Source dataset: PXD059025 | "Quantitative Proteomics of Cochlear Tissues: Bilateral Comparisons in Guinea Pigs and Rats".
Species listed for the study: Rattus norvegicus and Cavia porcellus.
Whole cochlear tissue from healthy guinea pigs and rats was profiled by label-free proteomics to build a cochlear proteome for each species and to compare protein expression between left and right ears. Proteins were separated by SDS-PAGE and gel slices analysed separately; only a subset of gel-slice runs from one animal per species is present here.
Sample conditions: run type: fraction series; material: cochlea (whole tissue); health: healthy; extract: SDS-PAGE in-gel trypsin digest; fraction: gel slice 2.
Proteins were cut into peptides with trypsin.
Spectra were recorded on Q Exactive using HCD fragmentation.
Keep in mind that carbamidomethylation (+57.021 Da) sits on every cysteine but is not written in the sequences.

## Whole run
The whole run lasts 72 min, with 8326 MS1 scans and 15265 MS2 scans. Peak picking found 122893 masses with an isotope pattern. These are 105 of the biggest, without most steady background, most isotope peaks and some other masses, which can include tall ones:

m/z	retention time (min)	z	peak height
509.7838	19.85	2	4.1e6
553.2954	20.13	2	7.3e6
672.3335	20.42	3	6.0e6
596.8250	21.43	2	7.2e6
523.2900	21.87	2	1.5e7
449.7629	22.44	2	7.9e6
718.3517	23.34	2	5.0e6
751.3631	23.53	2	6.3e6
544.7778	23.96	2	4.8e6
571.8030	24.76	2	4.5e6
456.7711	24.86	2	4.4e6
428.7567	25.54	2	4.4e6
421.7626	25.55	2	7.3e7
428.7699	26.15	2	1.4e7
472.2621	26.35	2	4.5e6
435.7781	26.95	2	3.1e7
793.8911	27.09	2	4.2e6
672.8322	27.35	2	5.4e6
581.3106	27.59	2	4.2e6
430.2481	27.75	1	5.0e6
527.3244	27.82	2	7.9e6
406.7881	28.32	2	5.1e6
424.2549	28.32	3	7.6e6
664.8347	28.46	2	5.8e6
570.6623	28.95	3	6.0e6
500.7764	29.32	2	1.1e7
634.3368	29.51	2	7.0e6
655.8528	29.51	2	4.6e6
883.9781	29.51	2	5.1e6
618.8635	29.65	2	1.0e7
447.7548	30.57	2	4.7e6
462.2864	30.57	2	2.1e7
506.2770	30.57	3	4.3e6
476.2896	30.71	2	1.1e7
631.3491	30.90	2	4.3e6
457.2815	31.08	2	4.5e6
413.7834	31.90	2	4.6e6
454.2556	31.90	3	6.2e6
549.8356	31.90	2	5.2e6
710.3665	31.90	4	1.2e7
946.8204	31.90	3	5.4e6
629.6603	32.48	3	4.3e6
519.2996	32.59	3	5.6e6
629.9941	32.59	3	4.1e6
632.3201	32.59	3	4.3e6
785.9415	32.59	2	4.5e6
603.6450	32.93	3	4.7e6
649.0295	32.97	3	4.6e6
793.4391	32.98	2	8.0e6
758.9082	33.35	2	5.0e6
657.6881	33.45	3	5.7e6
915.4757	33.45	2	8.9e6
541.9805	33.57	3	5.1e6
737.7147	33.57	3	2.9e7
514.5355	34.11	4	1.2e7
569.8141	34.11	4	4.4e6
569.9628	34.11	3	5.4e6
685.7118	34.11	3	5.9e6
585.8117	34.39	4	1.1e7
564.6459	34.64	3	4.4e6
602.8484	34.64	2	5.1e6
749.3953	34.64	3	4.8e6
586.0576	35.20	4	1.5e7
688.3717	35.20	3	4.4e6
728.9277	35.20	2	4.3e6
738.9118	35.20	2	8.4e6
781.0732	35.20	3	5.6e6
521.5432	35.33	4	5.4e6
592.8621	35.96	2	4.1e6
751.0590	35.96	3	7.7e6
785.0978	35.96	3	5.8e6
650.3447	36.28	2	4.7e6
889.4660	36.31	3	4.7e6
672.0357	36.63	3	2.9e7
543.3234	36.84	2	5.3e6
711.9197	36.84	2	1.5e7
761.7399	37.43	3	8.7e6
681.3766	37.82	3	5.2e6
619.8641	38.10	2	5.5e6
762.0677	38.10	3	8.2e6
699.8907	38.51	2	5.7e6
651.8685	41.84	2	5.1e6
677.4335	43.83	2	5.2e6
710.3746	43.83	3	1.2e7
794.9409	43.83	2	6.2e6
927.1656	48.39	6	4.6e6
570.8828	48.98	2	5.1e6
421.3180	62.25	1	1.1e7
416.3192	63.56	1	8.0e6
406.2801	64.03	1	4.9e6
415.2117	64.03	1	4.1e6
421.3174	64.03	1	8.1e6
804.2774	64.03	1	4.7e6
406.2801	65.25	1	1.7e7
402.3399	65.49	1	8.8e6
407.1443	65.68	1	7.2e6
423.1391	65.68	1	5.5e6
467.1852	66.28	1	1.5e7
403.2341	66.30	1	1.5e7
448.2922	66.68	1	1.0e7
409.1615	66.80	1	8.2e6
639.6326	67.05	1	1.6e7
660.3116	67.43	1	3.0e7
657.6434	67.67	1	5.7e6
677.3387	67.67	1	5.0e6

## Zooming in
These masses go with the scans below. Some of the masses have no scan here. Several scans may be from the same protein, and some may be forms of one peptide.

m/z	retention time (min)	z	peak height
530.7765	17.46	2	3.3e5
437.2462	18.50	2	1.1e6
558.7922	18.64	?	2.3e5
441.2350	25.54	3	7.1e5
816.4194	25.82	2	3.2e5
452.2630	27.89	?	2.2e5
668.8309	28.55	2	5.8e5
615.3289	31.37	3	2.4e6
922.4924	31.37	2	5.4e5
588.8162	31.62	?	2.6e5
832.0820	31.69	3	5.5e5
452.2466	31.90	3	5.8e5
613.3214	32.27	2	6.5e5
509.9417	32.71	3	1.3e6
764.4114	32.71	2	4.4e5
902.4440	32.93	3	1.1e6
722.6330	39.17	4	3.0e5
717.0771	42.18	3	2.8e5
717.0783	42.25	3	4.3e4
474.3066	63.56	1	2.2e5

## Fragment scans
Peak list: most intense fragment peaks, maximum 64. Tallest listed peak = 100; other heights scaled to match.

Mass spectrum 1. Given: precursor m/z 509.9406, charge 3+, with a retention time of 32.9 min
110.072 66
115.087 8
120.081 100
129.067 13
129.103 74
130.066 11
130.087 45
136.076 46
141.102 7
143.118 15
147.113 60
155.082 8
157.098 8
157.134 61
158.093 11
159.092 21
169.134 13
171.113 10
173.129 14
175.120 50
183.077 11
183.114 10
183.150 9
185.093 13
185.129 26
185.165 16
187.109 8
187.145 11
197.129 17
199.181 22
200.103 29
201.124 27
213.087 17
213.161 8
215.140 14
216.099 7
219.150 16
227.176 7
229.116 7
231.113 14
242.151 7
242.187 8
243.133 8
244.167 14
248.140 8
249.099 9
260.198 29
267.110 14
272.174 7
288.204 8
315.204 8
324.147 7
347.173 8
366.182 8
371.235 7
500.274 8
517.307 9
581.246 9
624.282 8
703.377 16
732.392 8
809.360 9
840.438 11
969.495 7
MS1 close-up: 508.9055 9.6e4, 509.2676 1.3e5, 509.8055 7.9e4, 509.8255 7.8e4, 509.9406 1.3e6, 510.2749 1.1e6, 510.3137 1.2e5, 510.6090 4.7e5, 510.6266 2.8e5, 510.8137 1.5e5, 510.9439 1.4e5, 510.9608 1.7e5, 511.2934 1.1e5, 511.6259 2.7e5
Marked peaks:
147.11 → y1+
260.20 → y2+
517.31 → y4+
703.38 → y5+
840.44 → y6+
969.50 → y7+
185.13 → b2+
129.10 → y1-H2O+
130.09 → y1-NH3+
242.19 → y2-H2O+
371.24 → y3-H2O+
500.27 → y4-NH3+
157.13 → a2+
200.10 → internal AQ
215.14 → internal EL-CO
243.13 → internal EL
249.10 → internal EH-H2O
267.11 → internal EH
324.15 → internal HW
347.17 → internal AQF
366.18 → internal VEH
581.25 → internal EHWQ
110.07 → imm. H
120.08 → imm. F
159.09 → imm. W
Match: LAQFVEHWQELK, probability 0.99
From: Spectrin alpha, non-erythrocytic 1 (SPTAN1, A0A286XLL1, Cavia porcellus)

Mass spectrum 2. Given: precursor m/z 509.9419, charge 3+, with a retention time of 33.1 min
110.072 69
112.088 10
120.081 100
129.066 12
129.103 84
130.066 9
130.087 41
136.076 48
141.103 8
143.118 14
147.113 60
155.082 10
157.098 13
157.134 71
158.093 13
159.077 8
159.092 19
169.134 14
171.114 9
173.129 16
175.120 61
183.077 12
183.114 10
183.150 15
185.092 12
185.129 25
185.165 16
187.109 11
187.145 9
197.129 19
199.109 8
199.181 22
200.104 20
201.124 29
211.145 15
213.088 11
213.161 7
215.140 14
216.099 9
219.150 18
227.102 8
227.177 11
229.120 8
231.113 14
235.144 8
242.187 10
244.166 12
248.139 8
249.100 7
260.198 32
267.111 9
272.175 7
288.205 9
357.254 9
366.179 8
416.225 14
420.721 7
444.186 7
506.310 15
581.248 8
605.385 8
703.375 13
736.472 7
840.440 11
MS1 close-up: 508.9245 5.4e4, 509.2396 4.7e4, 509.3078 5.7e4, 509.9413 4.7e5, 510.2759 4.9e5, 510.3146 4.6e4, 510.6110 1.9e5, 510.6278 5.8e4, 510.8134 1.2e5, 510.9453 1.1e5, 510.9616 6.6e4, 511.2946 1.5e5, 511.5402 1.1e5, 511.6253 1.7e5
Same precursor as scan 1 and at about the same time. Recurring here: scan 1's b2+, y1+, y2+, y5+ and y6+.
Marked peaks:
147.11 → y1+
260.20 → y2+
703.38 → y5+
840.44 → y6+
420.72 → y6++
185.13 → b2+
129.10 → y1-H2O+
130.09 → y1-NH3+
242.19 → y2-H2O+
157.13 → a2+
366.18 → internal VEH
444.19 → internal WQE
581.25 → internal EHWQ
110.07 → imm. H
120.08 → imm. F
159.09 → imm. W
Match: LAQFVEHWQELK, probability 0.90
From: Spectrin alpha, non-erythrocytic 1 (SPTAN1, A0A286XLL1, Cavia porcellus)

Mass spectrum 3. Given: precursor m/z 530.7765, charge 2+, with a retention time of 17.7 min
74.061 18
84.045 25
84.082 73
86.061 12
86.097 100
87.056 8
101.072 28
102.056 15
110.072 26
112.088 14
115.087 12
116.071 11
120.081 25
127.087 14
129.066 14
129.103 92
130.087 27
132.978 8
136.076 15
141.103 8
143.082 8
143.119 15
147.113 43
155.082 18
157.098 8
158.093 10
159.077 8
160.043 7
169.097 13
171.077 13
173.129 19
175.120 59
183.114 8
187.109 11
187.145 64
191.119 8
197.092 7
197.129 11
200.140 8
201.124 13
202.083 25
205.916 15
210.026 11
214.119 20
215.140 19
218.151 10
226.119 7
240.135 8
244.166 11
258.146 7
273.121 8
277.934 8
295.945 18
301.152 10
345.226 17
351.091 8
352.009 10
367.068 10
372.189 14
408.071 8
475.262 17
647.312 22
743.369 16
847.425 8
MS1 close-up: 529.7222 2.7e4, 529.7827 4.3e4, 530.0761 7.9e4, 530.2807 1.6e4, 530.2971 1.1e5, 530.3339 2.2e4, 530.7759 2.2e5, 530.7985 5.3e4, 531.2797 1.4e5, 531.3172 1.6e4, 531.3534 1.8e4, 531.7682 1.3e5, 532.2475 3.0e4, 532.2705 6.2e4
Marked peaks:
175.12 → y1+
475.26 → y4+
647.31 → y6+
847.43 → y8+
214.12 → b2+
301.15 → b3+
158.09 → y1-NH3+
743.37 → y7-NH3+
372.19 → y7-NH3++
197.09 → b2-NH3+
240.14 → internal SLG-H2O
258.15 → internal SLG
74.06 → imm. T
84.05 → imm. Q-NH3
86.10 → imm. L/I
87.06 → imm. N
101.07 → imm. Q
112.09 → imm. R-NH3
Match: VNSLGDTAQR, probability 0.99
From: Spectrin alpha, non-erythrocytic 1 (SPTAN1, A0A286XLL1, Cavia porcellus)

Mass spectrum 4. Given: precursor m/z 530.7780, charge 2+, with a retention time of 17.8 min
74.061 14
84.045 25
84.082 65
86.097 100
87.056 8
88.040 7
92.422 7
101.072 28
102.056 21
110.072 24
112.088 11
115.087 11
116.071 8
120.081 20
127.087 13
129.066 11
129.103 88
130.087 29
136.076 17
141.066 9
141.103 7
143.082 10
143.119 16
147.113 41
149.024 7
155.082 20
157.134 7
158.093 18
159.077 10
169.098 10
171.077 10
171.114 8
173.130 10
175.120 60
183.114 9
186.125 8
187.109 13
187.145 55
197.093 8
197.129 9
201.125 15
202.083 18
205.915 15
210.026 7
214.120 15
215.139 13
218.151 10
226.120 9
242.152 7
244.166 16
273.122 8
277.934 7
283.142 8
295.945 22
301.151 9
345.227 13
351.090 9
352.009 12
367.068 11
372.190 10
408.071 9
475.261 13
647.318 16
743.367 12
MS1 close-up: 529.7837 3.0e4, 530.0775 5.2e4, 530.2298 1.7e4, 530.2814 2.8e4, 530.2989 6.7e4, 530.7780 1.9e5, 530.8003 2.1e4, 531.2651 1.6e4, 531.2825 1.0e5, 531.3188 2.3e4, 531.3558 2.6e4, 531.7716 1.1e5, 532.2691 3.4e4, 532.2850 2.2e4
Same precursor as scan 3 and at about the same time. The peaks in common include scan 3's b2+, b3+, y1+, y4+ and y6+.
Marked peaks:
175.12 → y1+
475.26 → y4+
647.32 → y6+
214.12 → b2+
301.15 → b3+
158.09 → y1-NH3+
743.37 → y7-NH3+
372.19 → y7-NH3++
197.09 → b2-NH3+
283.14 → b3-H2O+
186.13 → a2+
74.06 → imm. T
84.05 → imm. Q-NH3
86.10 → imm. L/I
87.06 → imm. N
88.04 → imm. D
101.07 → imm. Q
112.09 → imm. R-NH3
Match: VNSLGDTAQR, probability 0.95
From: Spectrin alpha, non-erythrocytic 1 (SPTAN1, A0A286XLL1, Cavia porcellus)

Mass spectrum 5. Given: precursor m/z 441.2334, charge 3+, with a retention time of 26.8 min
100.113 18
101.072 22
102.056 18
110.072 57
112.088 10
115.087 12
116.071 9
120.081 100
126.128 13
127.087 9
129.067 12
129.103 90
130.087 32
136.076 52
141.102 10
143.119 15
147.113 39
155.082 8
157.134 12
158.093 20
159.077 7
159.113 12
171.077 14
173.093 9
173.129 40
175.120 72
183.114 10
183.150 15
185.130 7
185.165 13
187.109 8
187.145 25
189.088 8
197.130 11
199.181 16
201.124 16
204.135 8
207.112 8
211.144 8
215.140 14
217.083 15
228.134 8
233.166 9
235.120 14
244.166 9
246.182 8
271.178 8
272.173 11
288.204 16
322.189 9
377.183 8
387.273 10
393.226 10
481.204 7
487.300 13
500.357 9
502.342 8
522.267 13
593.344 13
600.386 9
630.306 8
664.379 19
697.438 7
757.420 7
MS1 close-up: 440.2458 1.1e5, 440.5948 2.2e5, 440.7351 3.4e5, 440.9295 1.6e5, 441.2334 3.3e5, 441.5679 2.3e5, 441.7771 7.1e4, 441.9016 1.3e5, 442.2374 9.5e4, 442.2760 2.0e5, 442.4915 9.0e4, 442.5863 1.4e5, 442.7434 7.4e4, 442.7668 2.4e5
Marked peaks:
175.12 → y1+
322.19 → y2+
393.23 → y3+
522.27 → y4+
630.31 → b6+
158.09 → y1-NH3+
102.06 → imm. E
112.09 → imm. R-NH3
120.08 → imm. F
Match: KLESGDVAEAFR, probability 0.90
From: Aldehyde oxidase 1 (AOX1, H9TB17, Cavia porcellus)

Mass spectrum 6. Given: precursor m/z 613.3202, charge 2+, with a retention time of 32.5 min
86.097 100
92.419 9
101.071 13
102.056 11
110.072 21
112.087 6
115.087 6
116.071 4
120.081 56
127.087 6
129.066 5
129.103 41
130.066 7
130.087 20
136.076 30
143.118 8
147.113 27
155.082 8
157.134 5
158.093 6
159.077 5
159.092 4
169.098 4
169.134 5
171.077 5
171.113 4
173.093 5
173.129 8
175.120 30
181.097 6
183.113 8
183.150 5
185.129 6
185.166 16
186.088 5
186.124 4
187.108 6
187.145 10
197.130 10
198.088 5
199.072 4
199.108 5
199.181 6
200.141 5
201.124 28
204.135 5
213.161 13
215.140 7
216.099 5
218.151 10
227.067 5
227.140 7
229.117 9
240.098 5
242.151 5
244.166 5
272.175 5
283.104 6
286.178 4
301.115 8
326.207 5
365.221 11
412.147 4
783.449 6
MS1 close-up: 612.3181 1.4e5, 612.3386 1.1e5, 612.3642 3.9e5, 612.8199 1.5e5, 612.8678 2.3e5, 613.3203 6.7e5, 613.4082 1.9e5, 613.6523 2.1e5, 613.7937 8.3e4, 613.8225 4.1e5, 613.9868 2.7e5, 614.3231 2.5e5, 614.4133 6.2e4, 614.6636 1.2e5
Marked peaks:
147.11 → y1+
218.15 → y2+
365.22 → y3+
301.12 → b3+
129.10 → y1-H2O+
130.09 → y1-NH3+
200.14 → y2-H2O+
201.12 → y2-NH3+
227.07 → b2-NH3+
283.10 → b3-H2O+
412.15 → b4-NH3+
101.07 → a1+
216.10 → a2+
286.18 → internal SVV
120.08 → imm. F
Match: QDGQFSVVFAK, probability 0.90
From: Alpha-2-HS-glycoprotein (AHSG, O70159, Cavia porcellus)

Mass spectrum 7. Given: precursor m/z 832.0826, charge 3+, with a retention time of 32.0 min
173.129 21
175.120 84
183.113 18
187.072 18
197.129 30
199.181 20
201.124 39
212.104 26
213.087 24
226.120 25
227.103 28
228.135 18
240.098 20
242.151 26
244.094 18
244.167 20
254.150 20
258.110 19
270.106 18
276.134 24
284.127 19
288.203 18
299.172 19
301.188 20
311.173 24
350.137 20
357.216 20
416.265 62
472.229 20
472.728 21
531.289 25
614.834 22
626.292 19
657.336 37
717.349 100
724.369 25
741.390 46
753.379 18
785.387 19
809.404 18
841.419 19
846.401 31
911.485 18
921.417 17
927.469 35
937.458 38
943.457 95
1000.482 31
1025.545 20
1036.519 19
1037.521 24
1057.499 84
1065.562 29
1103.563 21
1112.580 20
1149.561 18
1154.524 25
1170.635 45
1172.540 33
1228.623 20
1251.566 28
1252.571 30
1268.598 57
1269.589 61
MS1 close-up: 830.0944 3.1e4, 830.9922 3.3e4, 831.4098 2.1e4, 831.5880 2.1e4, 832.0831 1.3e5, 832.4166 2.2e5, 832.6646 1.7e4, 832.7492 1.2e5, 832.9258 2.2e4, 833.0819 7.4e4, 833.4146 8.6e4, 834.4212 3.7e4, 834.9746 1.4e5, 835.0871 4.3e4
Marked peaks:
175.12 → y1+
288.20 → y2+
416.27 → y3+
531.29 → y4+
717.35 → y6+
846.40 → y7+
943.46 → y8+
472.23 → y8++
1000.48 → y9+
1057.50 → y10+
1268.60 → y12+
357.22 → b3+
741.39 → b7+
927.47 → b8+
1154.52 → y11-NH3+
1251.57 → y12-NH3+
626.29 → y12-NH3++
724.37 → b7-NH3+
187.07 → internal DA
212.10 → internal PN
213.09 → internal DP
227.10 → internal PE
242.15 → internal QI
244.09 → internal DQ
258.11 → internal DAA
284.13 → internal ADP
472.73 → y8++ isotope
1252.57 → y12-NH3+ isotope
Match: KIDAAQNWLADPNGGPEGEDQIR, probability 0.99
From: Vinculin (VCL, A0A286XX31, Cavia porcellus)

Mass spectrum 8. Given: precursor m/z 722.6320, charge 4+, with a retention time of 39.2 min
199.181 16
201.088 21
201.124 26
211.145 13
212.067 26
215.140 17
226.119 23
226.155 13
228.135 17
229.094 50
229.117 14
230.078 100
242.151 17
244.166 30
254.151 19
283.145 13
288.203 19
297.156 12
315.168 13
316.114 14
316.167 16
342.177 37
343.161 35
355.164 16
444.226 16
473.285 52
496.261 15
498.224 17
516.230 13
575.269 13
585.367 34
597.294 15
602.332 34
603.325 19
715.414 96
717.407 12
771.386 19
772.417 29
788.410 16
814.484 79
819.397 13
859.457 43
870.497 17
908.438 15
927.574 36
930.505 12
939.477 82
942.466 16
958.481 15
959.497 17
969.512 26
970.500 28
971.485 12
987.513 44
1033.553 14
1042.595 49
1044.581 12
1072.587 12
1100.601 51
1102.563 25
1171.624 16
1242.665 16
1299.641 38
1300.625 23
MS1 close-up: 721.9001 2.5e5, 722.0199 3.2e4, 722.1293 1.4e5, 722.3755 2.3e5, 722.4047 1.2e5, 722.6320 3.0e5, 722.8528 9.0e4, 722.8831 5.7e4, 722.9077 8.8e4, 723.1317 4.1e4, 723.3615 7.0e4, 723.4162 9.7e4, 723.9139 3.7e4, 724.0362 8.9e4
Marked peaks: none made
Match: none found

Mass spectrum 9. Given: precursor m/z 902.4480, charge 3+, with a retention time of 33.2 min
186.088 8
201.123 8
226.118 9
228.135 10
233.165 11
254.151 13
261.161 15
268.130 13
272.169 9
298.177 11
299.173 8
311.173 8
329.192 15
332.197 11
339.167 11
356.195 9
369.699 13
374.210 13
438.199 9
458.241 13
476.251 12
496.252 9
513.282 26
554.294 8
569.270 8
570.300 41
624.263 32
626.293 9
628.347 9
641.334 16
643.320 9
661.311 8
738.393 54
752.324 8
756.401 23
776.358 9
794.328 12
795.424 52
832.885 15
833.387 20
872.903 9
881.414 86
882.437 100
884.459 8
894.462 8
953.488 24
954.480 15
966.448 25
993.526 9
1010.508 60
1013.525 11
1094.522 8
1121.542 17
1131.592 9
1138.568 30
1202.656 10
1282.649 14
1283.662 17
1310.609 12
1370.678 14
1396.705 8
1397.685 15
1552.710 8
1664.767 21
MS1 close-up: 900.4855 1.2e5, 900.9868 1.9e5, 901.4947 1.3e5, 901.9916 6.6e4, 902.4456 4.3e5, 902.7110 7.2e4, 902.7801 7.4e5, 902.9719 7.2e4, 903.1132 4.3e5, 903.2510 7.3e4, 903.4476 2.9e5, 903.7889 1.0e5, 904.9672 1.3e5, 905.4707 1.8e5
Marked peaks: none made
Match: none found

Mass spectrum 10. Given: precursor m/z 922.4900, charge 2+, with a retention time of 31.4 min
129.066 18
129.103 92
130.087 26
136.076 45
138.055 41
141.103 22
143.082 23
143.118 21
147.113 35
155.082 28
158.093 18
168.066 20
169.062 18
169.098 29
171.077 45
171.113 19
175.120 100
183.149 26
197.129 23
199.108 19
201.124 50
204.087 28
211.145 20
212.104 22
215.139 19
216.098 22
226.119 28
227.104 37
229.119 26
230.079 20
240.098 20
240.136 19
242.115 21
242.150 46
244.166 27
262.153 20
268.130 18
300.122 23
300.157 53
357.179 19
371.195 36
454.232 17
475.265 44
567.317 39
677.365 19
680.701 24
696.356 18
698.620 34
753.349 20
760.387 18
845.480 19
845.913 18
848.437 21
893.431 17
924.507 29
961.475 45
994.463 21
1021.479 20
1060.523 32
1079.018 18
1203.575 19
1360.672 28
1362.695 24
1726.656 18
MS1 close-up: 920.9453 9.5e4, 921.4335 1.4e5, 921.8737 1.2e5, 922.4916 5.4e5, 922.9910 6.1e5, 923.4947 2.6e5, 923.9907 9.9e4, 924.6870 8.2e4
Marked peaks:
175.12 → y1+
475.27 → y4+
760.39 → y7+
961.48 → y9+
1360.67 → y13+
229.12 → b2+
300.16 → b3+
371.20 → b4+
158.09 → y1-NH3+
201.12 → a2+
242.15 → internal ALG
357.18 → internal ALGD
Match: DLAALGDKVNSLGDTAQR, probability 0.99
From: Spectrin alpha, non-erythrocytic 1 (SPTAN1, A0A286XLL1, Cavia porcellus)

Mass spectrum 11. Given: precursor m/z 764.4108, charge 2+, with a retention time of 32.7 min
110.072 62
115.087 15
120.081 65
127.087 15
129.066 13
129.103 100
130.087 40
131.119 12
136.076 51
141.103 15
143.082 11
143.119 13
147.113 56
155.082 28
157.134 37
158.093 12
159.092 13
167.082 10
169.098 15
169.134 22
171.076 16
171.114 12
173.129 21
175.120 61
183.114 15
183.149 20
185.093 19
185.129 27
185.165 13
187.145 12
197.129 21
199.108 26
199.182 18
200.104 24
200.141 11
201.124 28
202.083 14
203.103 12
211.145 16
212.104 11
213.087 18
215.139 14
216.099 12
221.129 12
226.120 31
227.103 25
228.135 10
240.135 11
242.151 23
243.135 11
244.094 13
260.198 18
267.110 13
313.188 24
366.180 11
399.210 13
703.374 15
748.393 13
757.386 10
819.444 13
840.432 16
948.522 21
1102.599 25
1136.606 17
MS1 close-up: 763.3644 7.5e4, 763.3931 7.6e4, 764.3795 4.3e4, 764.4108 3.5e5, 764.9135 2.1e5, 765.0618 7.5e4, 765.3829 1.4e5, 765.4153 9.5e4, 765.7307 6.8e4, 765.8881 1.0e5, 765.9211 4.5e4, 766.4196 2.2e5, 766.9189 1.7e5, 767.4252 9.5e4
Same neutral mass as scan 2, at another charge and at about the same time. Recurring here: that scan's b2+, y1+, y2+, y5+ and y6+.
Marked peaks:
147.11 → y1+
260.20 → y2+
703.37 → y5+
840.43 → y6+
185.13 → b2+
313.19 → b3+
129.10 → y1-H2O+
130.09 → y1-NH3+
157.13 → a2+
366.18 → internal VEH
110.07 → imm. H
120.08 → imm. F
159.09 → imm. W
Match: LAQFVEHWQELK, probability 0.99
From: Spectrin alpha, non-erythrocytic 1 (SPTAN1, A0A286XLL1, Cavia porcellus)

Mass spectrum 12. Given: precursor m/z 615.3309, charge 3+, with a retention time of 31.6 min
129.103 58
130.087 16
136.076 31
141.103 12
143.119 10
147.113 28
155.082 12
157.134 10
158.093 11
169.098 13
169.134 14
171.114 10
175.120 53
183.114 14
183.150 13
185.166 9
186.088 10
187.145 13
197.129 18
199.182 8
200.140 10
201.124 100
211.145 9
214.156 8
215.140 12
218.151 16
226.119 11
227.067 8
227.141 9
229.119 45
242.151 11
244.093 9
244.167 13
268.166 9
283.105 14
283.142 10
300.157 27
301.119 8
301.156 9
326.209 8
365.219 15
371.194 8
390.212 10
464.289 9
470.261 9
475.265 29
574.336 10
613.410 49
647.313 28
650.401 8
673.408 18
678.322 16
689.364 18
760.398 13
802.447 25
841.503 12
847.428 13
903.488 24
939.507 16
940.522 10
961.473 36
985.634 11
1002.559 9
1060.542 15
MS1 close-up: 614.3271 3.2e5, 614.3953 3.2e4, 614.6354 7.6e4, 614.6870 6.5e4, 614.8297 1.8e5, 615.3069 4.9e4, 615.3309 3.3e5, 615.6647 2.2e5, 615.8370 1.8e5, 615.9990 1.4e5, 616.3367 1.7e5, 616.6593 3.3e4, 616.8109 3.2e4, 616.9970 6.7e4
Same neutral mass as scan 10, in a different charge state and at about the same time. Shared peaks include scan 10's b2+, b3+, b4+, y1+, y4+, y7+ and y9+.
Marked peaks:
175.12 → y1+
475.27 → y4+
647.31 → y6+
760.40 → y7+
847.43 → y8+
961.47 → y9+
1060.54 → y10+
229.12 → b2+
300.16 → b3+
371.19 → b4+
158.09 → y1-NH3+
201.12 → a2+
242.15 → internal ALG
Match: DLAALGDKVNSLGDTAQR, probability 0.99
From: Spectrin alpha, non-erythrocytic 1 (SPTAN1, A0A286XLL1, Cavia porcellus)

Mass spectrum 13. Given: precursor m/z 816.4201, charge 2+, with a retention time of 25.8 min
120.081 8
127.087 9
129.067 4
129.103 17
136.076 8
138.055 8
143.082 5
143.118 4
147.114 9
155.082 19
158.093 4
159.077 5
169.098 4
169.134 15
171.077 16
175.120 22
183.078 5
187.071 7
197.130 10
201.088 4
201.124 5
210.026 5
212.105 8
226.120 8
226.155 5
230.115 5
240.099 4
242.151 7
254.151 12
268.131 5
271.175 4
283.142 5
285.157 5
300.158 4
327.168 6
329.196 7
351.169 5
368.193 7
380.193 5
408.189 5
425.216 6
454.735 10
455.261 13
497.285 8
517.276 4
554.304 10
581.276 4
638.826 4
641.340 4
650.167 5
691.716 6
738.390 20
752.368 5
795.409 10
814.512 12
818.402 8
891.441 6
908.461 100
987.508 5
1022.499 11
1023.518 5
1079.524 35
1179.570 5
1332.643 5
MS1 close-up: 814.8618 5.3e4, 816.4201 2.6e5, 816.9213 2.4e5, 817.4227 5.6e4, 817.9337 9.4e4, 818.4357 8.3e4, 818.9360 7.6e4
Marked peaks:
175.12 → y1+
329.20 → y3+
554.30 → y5+
159.08 → b2+
230.12 → b3+
327.17 → b4+
738.39 → b9+
795.41 → b10+
158.09 → y1-NH3+
212.11 → b3-H2O+
Match: TGAPGPTGVGEPGQPGPR, probability 0.55
From: Collagen alpha-1(XXVIII) chain (COL28A1, H0W178, Cavia porcellus), if the peptide is right

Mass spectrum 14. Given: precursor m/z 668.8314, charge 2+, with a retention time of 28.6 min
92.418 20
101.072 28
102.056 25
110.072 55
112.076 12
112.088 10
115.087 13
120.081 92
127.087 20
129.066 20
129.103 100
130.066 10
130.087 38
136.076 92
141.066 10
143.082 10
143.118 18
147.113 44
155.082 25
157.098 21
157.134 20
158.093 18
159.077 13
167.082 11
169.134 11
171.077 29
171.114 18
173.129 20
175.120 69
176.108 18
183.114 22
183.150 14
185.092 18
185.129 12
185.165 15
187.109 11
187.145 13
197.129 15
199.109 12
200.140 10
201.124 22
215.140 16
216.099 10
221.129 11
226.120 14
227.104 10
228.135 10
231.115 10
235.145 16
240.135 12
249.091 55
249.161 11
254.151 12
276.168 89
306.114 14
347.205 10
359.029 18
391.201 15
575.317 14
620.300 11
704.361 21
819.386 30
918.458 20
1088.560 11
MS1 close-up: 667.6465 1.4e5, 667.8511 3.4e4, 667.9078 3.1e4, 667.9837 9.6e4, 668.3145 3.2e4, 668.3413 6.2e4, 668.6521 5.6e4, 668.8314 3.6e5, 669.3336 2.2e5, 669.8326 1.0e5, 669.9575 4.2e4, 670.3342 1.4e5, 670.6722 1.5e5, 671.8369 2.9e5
Marked peaks:
175.12 → y1+
276.17 → y2+
575.32 → y5+
704.36 → y6+
819.39 → y7+
918.46 → y8+
1088.56 → y10+
249.09 → b2+
306.11 → b3+
158.09 → y1-NH3+
185.09 → b2-CH4SO+
102.06 → imm. E
112.09 → imm. R-NH3
Match: M[+15.9949]TGLVDEAIDTR, probability 0.99
From: Vinculin (VCL, A0A286XX31, Cavia porcellus)

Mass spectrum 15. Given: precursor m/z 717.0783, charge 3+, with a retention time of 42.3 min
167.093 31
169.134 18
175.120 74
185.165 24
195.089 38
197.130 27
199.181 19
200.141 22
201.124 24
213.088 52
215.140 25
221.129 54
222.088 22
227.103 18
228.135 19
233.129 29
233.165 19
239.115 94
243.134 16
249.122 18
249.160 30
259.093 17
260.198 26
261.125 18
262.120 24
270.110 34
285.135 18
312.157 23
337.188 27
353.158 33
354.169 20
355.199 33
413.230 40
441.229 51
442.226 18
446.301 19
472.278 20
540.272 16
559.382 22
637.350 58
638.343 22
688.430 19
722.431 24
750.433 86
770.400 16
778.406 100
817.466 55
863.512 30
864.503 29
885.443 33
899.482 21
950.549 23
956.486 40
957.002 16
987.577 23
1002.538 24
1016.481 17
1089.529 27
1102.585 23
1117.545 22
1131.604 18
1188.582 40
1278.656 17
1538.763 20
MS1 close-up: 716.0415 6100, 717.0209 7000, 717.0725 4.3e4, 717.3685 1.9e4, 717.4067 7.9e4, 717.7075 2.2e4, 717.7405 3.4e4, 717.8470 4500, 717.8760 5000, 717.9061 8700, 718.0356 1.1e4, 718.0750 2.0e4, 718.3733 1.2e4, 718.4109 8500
Marked peaks:
260.20 → y2+
446.30 → y4+
559.38 → y5+
688.43 → y6+
817.47 → y7+
987.58 → y9+
1102.59 → y10+
441.23 → b4+
637.35 → b6+
750.43 → b7+
863.51 → b8+
950.55 → b9+
215.14 → y4-NH3++
413.23 → a4+
270.11 → internal PDG
Match: GVFHPVIISPDGIEELSVIK, probability 0.99
From: Aldehyde oxidase 1 (AOX1, H9TB17, Cavia porcellus)

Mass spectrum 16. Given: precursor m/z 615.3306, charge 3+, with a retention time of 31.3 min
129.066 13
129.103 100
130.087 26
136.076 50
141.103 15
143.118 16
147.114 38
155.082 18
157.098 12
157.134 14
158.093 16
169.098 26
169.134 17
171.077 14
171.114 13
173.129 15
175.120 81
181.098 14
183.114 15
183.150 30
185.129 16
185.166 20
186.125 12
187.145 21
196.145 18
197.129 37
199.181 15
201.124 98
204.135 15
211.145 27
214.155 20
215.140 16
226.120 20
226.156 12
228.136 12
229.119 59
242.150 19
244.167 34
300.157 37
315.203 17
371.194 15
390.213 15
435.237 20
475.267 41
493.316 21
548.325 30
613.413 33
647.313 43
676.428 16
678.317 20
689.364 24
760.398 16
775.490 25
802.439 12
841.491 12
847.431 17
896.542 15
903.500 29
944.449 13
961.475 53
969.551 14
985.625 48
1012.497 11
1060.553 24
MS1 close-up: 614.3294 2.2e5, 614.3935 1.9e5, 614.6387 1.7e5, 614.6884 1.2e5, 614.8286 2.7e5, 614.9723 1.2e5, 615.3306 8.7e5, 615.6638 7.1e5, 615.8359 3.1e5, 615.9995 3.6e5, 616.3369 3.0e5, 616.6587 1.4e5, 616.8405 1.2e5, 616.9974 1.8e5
The same precursor as scan 12 and at about the same time. The peaks in common include scan 12's b3+, b4+, y1+, y4+, y6+, y7+, y8+ and y9+.
Marked peaks:
175.12 → y1+
475.27 → y4+
647.31 → y6+
760.40 → y7+
847.43 → y8+
961.48 → y9+
229.12 → b2+
300.16 → b3+
371.19 → b4+
158.09 → y1-NH3+
944.45 → y9-NH3+
201.12 → a2+
242.15 → internal ALG
Match: DLAALGDKVNSLGDTAQR, probability 0.99
From: Spectrin alpha, non-erythrocytic 1 (SPTAN1, A0A286XLL1, Cavia porcellus)

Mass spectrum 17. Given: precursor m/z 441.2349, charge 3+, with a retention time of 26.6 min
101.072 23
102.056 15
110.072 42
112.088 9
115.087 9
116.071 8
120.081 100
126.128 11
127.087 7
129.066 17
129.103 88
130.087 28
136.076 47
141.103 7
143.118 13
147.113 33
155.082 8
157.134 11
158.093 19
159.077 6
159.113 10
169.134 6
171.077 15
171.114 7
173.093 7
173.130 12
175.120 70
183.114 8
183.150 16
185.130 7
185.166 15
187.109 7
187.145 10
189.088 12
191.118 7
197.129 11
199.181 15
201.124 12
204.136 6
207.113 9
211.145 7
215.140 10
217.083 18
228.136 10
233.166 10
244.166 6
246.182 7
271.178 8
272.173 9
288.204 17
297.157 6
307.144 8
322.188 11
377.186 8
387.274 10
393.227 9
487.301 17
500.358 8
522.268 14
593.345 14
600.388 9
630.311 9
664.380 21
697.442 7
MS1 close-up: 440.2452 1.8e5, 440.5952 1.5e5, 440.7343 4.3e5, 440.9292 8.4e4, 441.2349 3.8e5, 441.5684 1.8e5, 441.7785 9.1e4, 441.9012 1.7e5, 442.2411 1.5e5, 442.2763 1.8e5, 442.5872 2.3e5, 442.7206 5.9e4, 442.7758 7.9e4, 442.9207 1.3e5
Same precursor as scan 5 and at about the same time. The peaks in common include that scan's b6+, y1+, y2+, y3+ and y4+.
Marked peaks:
175.12 → y1+
322.19 → y2+
393.23 → y3+
522.27 → y4+
297.16 → y5++
630.31 → b6+
158.09 → y1-NH3+
307.14 → b6-NH3++
102.06 → imm. E
112.09 → imm. R-NH3
120.08 → imm. F
Match: KLESGDVAEAFR, probability 0.99
From: Aldehyde oxidase 1 (AOX1, H9TB17, Cavia porcellus)

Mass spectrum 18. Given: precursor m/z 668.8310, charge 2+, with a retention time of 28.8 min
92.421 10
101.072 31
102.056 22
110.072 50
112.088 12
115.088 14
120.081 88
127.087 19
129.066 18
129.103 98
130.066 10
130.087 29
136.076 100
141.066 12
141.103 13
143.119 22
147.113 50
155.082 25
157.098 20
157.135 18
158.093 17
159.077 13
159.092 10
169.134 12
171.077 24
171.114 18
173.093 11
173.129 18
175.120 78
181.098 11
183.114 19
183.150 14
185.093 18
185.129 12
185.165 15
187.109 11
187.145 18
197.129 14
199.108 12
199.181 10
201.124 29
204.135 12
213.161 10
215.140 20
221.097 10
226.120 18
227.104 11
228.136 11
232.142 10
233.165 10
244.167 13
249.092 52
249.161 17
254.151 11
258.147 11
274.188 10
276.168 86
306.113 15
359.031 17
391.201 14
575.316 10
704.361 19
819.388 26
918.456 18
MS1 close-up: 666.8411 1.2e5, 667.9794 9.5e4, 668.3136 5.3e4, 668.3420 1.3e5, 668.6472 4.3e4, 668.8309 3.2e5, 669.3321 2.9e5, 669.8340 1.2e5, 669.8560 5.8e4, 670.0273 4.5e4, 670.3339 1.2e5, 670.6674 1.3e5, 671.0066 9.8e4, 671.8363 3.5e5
Same precursor as scan 14 and at about the same time. Recurring here: scan 14's b2+, b3+, y1+, y2+, y5+, y6+, y7+ and y8+.
Marked peaks:
175.12 → y1+
276.17 → y2+
575.32 → y5+
704.36 → y6+
819.39 → y7+
918.46 → y8+
249.09 → b2+
306.11 → b3+
158.09 → y1-NH3+
185.09 → b2-CH4SO+
221.10 → a2+
102.06 → imm. E
112.09 → imm. R-NH3
Match: M[+15.9949]TGLVDEAIDTR, probability 0.99
From: Vinculin (VCL, A0A286XX31, Cavia porcellus)

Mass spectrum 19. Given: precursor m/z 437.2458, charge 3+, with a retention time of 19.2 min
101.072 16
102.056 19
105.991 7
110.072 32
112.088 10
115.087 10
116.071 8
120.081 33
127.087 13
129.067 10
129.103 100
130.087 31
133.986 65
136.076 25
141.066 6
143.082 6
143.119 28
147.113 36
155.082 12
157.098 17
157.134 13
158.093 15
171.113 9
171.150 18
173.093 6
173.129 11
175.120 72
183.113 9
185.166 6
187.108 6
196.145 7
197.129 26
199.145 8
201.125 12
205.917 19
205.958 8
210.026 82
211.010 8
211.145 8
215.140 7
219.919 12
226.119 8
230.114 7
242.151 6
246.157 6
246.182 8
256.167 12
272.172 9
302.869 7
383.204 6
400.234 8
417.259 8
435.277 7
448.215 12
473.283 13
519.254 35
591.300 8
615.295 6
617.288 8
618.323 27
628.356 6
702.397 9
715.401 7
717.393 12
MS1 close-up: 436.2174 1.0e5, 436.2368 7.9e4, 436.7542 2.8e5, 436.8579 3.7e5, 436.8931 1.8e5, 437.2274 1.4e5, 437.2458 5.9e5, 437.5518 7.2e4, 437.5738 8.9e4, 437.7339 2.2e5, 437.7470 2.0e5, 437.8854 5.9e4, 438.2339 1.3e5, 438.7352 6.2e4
Marked peaks: none made
Match: no peptide assigned

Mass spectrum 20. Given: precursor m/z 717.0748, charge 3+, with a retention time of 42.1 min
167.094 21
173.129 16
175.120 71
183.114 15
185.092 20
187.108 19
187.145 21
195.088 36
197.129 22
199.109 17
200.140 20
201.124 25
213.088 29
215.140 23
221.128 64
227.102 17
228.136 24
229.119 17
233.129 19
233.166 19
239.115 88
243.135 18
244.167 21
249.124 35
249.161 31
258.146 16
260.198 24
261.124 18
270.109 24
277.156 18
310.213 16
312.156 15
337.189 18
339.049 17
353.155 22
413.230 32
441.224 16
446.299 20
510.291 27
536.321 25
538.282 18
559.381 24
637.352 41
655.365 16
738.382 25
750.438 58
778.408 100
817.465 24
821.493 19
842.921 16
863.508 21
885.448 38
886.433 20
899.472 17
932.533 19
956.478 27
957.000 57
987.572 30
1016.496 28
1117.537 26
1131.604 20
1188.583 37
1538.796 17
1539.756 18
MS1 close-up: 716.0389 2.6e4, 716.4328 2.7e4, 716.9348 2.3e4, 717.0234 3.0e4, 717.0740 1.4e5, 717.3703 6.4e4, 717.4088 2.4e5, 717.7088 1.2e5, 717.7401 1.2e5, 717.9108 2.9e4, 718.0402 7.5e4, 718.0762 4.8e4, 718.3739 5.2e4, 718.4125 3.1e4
Same precursor as scan 15 and at about the same time. Shared peaks include that scan's b6+, b7+, b8+, y2+, y4+, y5+, y7+ and y9+.
Marked peaks:
260.20 → y2+
446.30 → y4+
559.38 → y5+
817.47 → y7+
987.57 → y9+
441.22 → b4+
538.28 → b5+
637.35 → b6+
750.44 → b7+
863.51 → b8+
215.14 → y4-NH3++
932.53 → b9-H2O+
413.23 → a4+
Match: GVFHPVIISPDGIEELSVIK, probability 0.99
From: Aldehyde oxidase 1 (AOX1, H9TB17, Cavia porcellus)

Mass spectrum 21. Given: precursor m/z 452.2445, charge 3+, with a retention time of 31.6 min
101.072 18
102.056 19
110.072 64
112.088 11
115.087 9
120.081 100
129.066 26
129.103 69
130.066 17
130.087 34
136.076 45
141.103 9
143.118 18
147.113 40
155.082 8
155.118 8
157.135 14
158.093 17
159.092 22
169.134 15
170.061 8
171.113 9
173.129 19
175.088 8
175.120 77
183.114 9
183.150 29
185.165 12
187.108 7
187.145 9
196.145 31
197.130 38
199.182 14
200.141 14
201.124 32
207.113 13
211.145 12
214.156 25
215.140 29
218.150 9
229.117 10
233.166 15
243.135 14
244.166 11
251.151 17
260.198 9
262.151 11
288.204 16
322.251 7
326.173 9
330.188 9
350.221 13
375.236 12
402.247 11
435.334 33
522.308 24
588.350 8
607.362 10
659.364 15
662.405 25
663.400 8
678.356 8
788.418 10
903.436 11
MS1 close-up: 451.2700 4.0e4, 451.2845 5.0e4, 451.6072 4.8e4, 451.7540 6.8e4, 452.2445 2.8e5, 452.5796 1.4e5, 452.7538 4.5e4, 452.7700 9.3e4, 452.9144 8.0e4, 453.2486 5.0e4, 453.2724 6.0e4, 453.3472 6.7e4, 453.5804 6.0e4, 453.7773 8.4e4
Marked peaks:
175.12 → y1+
262.15 → y2+
375.24 → y3+
522.31 → y4+
659.36 → y5+
330.19 → y5++
788.42 → y6+
903.44 → y7+
158.09 → y1-NH3+
678.36 → b6-H2O+
101.07 → a1+
214.16 → a2+
326.17 → internal PLD
102.06 → imm. E
110.07 → imm. H
112.09 → imm. R-NH3
120.08 → imm. F
Match: QIPLDEHFLSR, probability 0.99
From: Aldehyde oxidase 1 (AOX1, H9TB17, Cavia porcellus)

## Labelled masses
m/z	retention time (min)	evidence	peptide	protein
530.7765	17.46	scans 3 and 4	VNSLGDTAQR	SPTAN1
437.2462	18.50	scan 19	unknown	-
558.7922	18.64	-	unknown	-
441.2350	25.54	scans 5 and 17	KLESGDVAEAFR	AOX1
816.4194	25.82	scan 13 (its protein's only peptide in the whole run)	TGAPGPTGVGEPGQPGPR (uncertain)	COL28A1, if the peptide is right (rests on one peptide)
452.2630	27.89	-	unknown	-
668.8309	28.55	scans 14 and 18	M[+15.9949]TGLVDEAIDTR	VCL
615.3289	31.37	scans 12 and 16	DLAALGDKVNSLGDTAQR	SPTAN1
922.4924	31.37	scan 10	DLAALGDKVNSLGDTAQR	SPTAN1
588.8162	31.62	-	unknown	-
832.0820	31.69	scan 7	KIDAAQNWLADPNGGPEGEDQIR	VCL
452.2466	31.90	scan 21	QIPLDEHFLSR	AOX1
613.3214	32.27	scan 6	QDGQFSVVFAK	AHSG
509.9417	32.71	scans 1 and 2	LAQFVEHWQELK	SPTAN1
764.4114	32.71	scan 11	LAQFVEHWQELK	SPTAN1
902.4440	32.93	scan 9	unknown	-
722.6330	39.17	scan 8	unknown	-
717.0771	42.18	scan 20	GVFHPVIISPDGIEELSVIK	AOX1
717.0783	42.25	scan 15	GVFHPVIISPDGIEELSVIK	AOX1
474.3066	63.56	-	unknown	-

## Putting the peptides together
- Scans 1, 2, 3, 4, 10, 11, 12 and 16: 3 peptides of Spectrin alpha, non-erythrocytic 1 (SPTAN1, A0A286XLL1, Cavia porcellus). These scans cover residues 1213-1230 and 1777-1788 of its 2403 residues.
- Scans 5, 15, 17, 20 and 21: 3 peptides of Aldehyde oxidase 1 (AOX1, H9TB17, Cavia porcellus). These scans cover residues 277-296, 387-397 and 716-727 of its 1332 residues.
- Scans 7, 14 and 18: 2 peptides of Vinculin (VCL, A0A286XX31, Cavia porcellus). These scans cover residues 387-409 and 709-720 of its 1134 residues.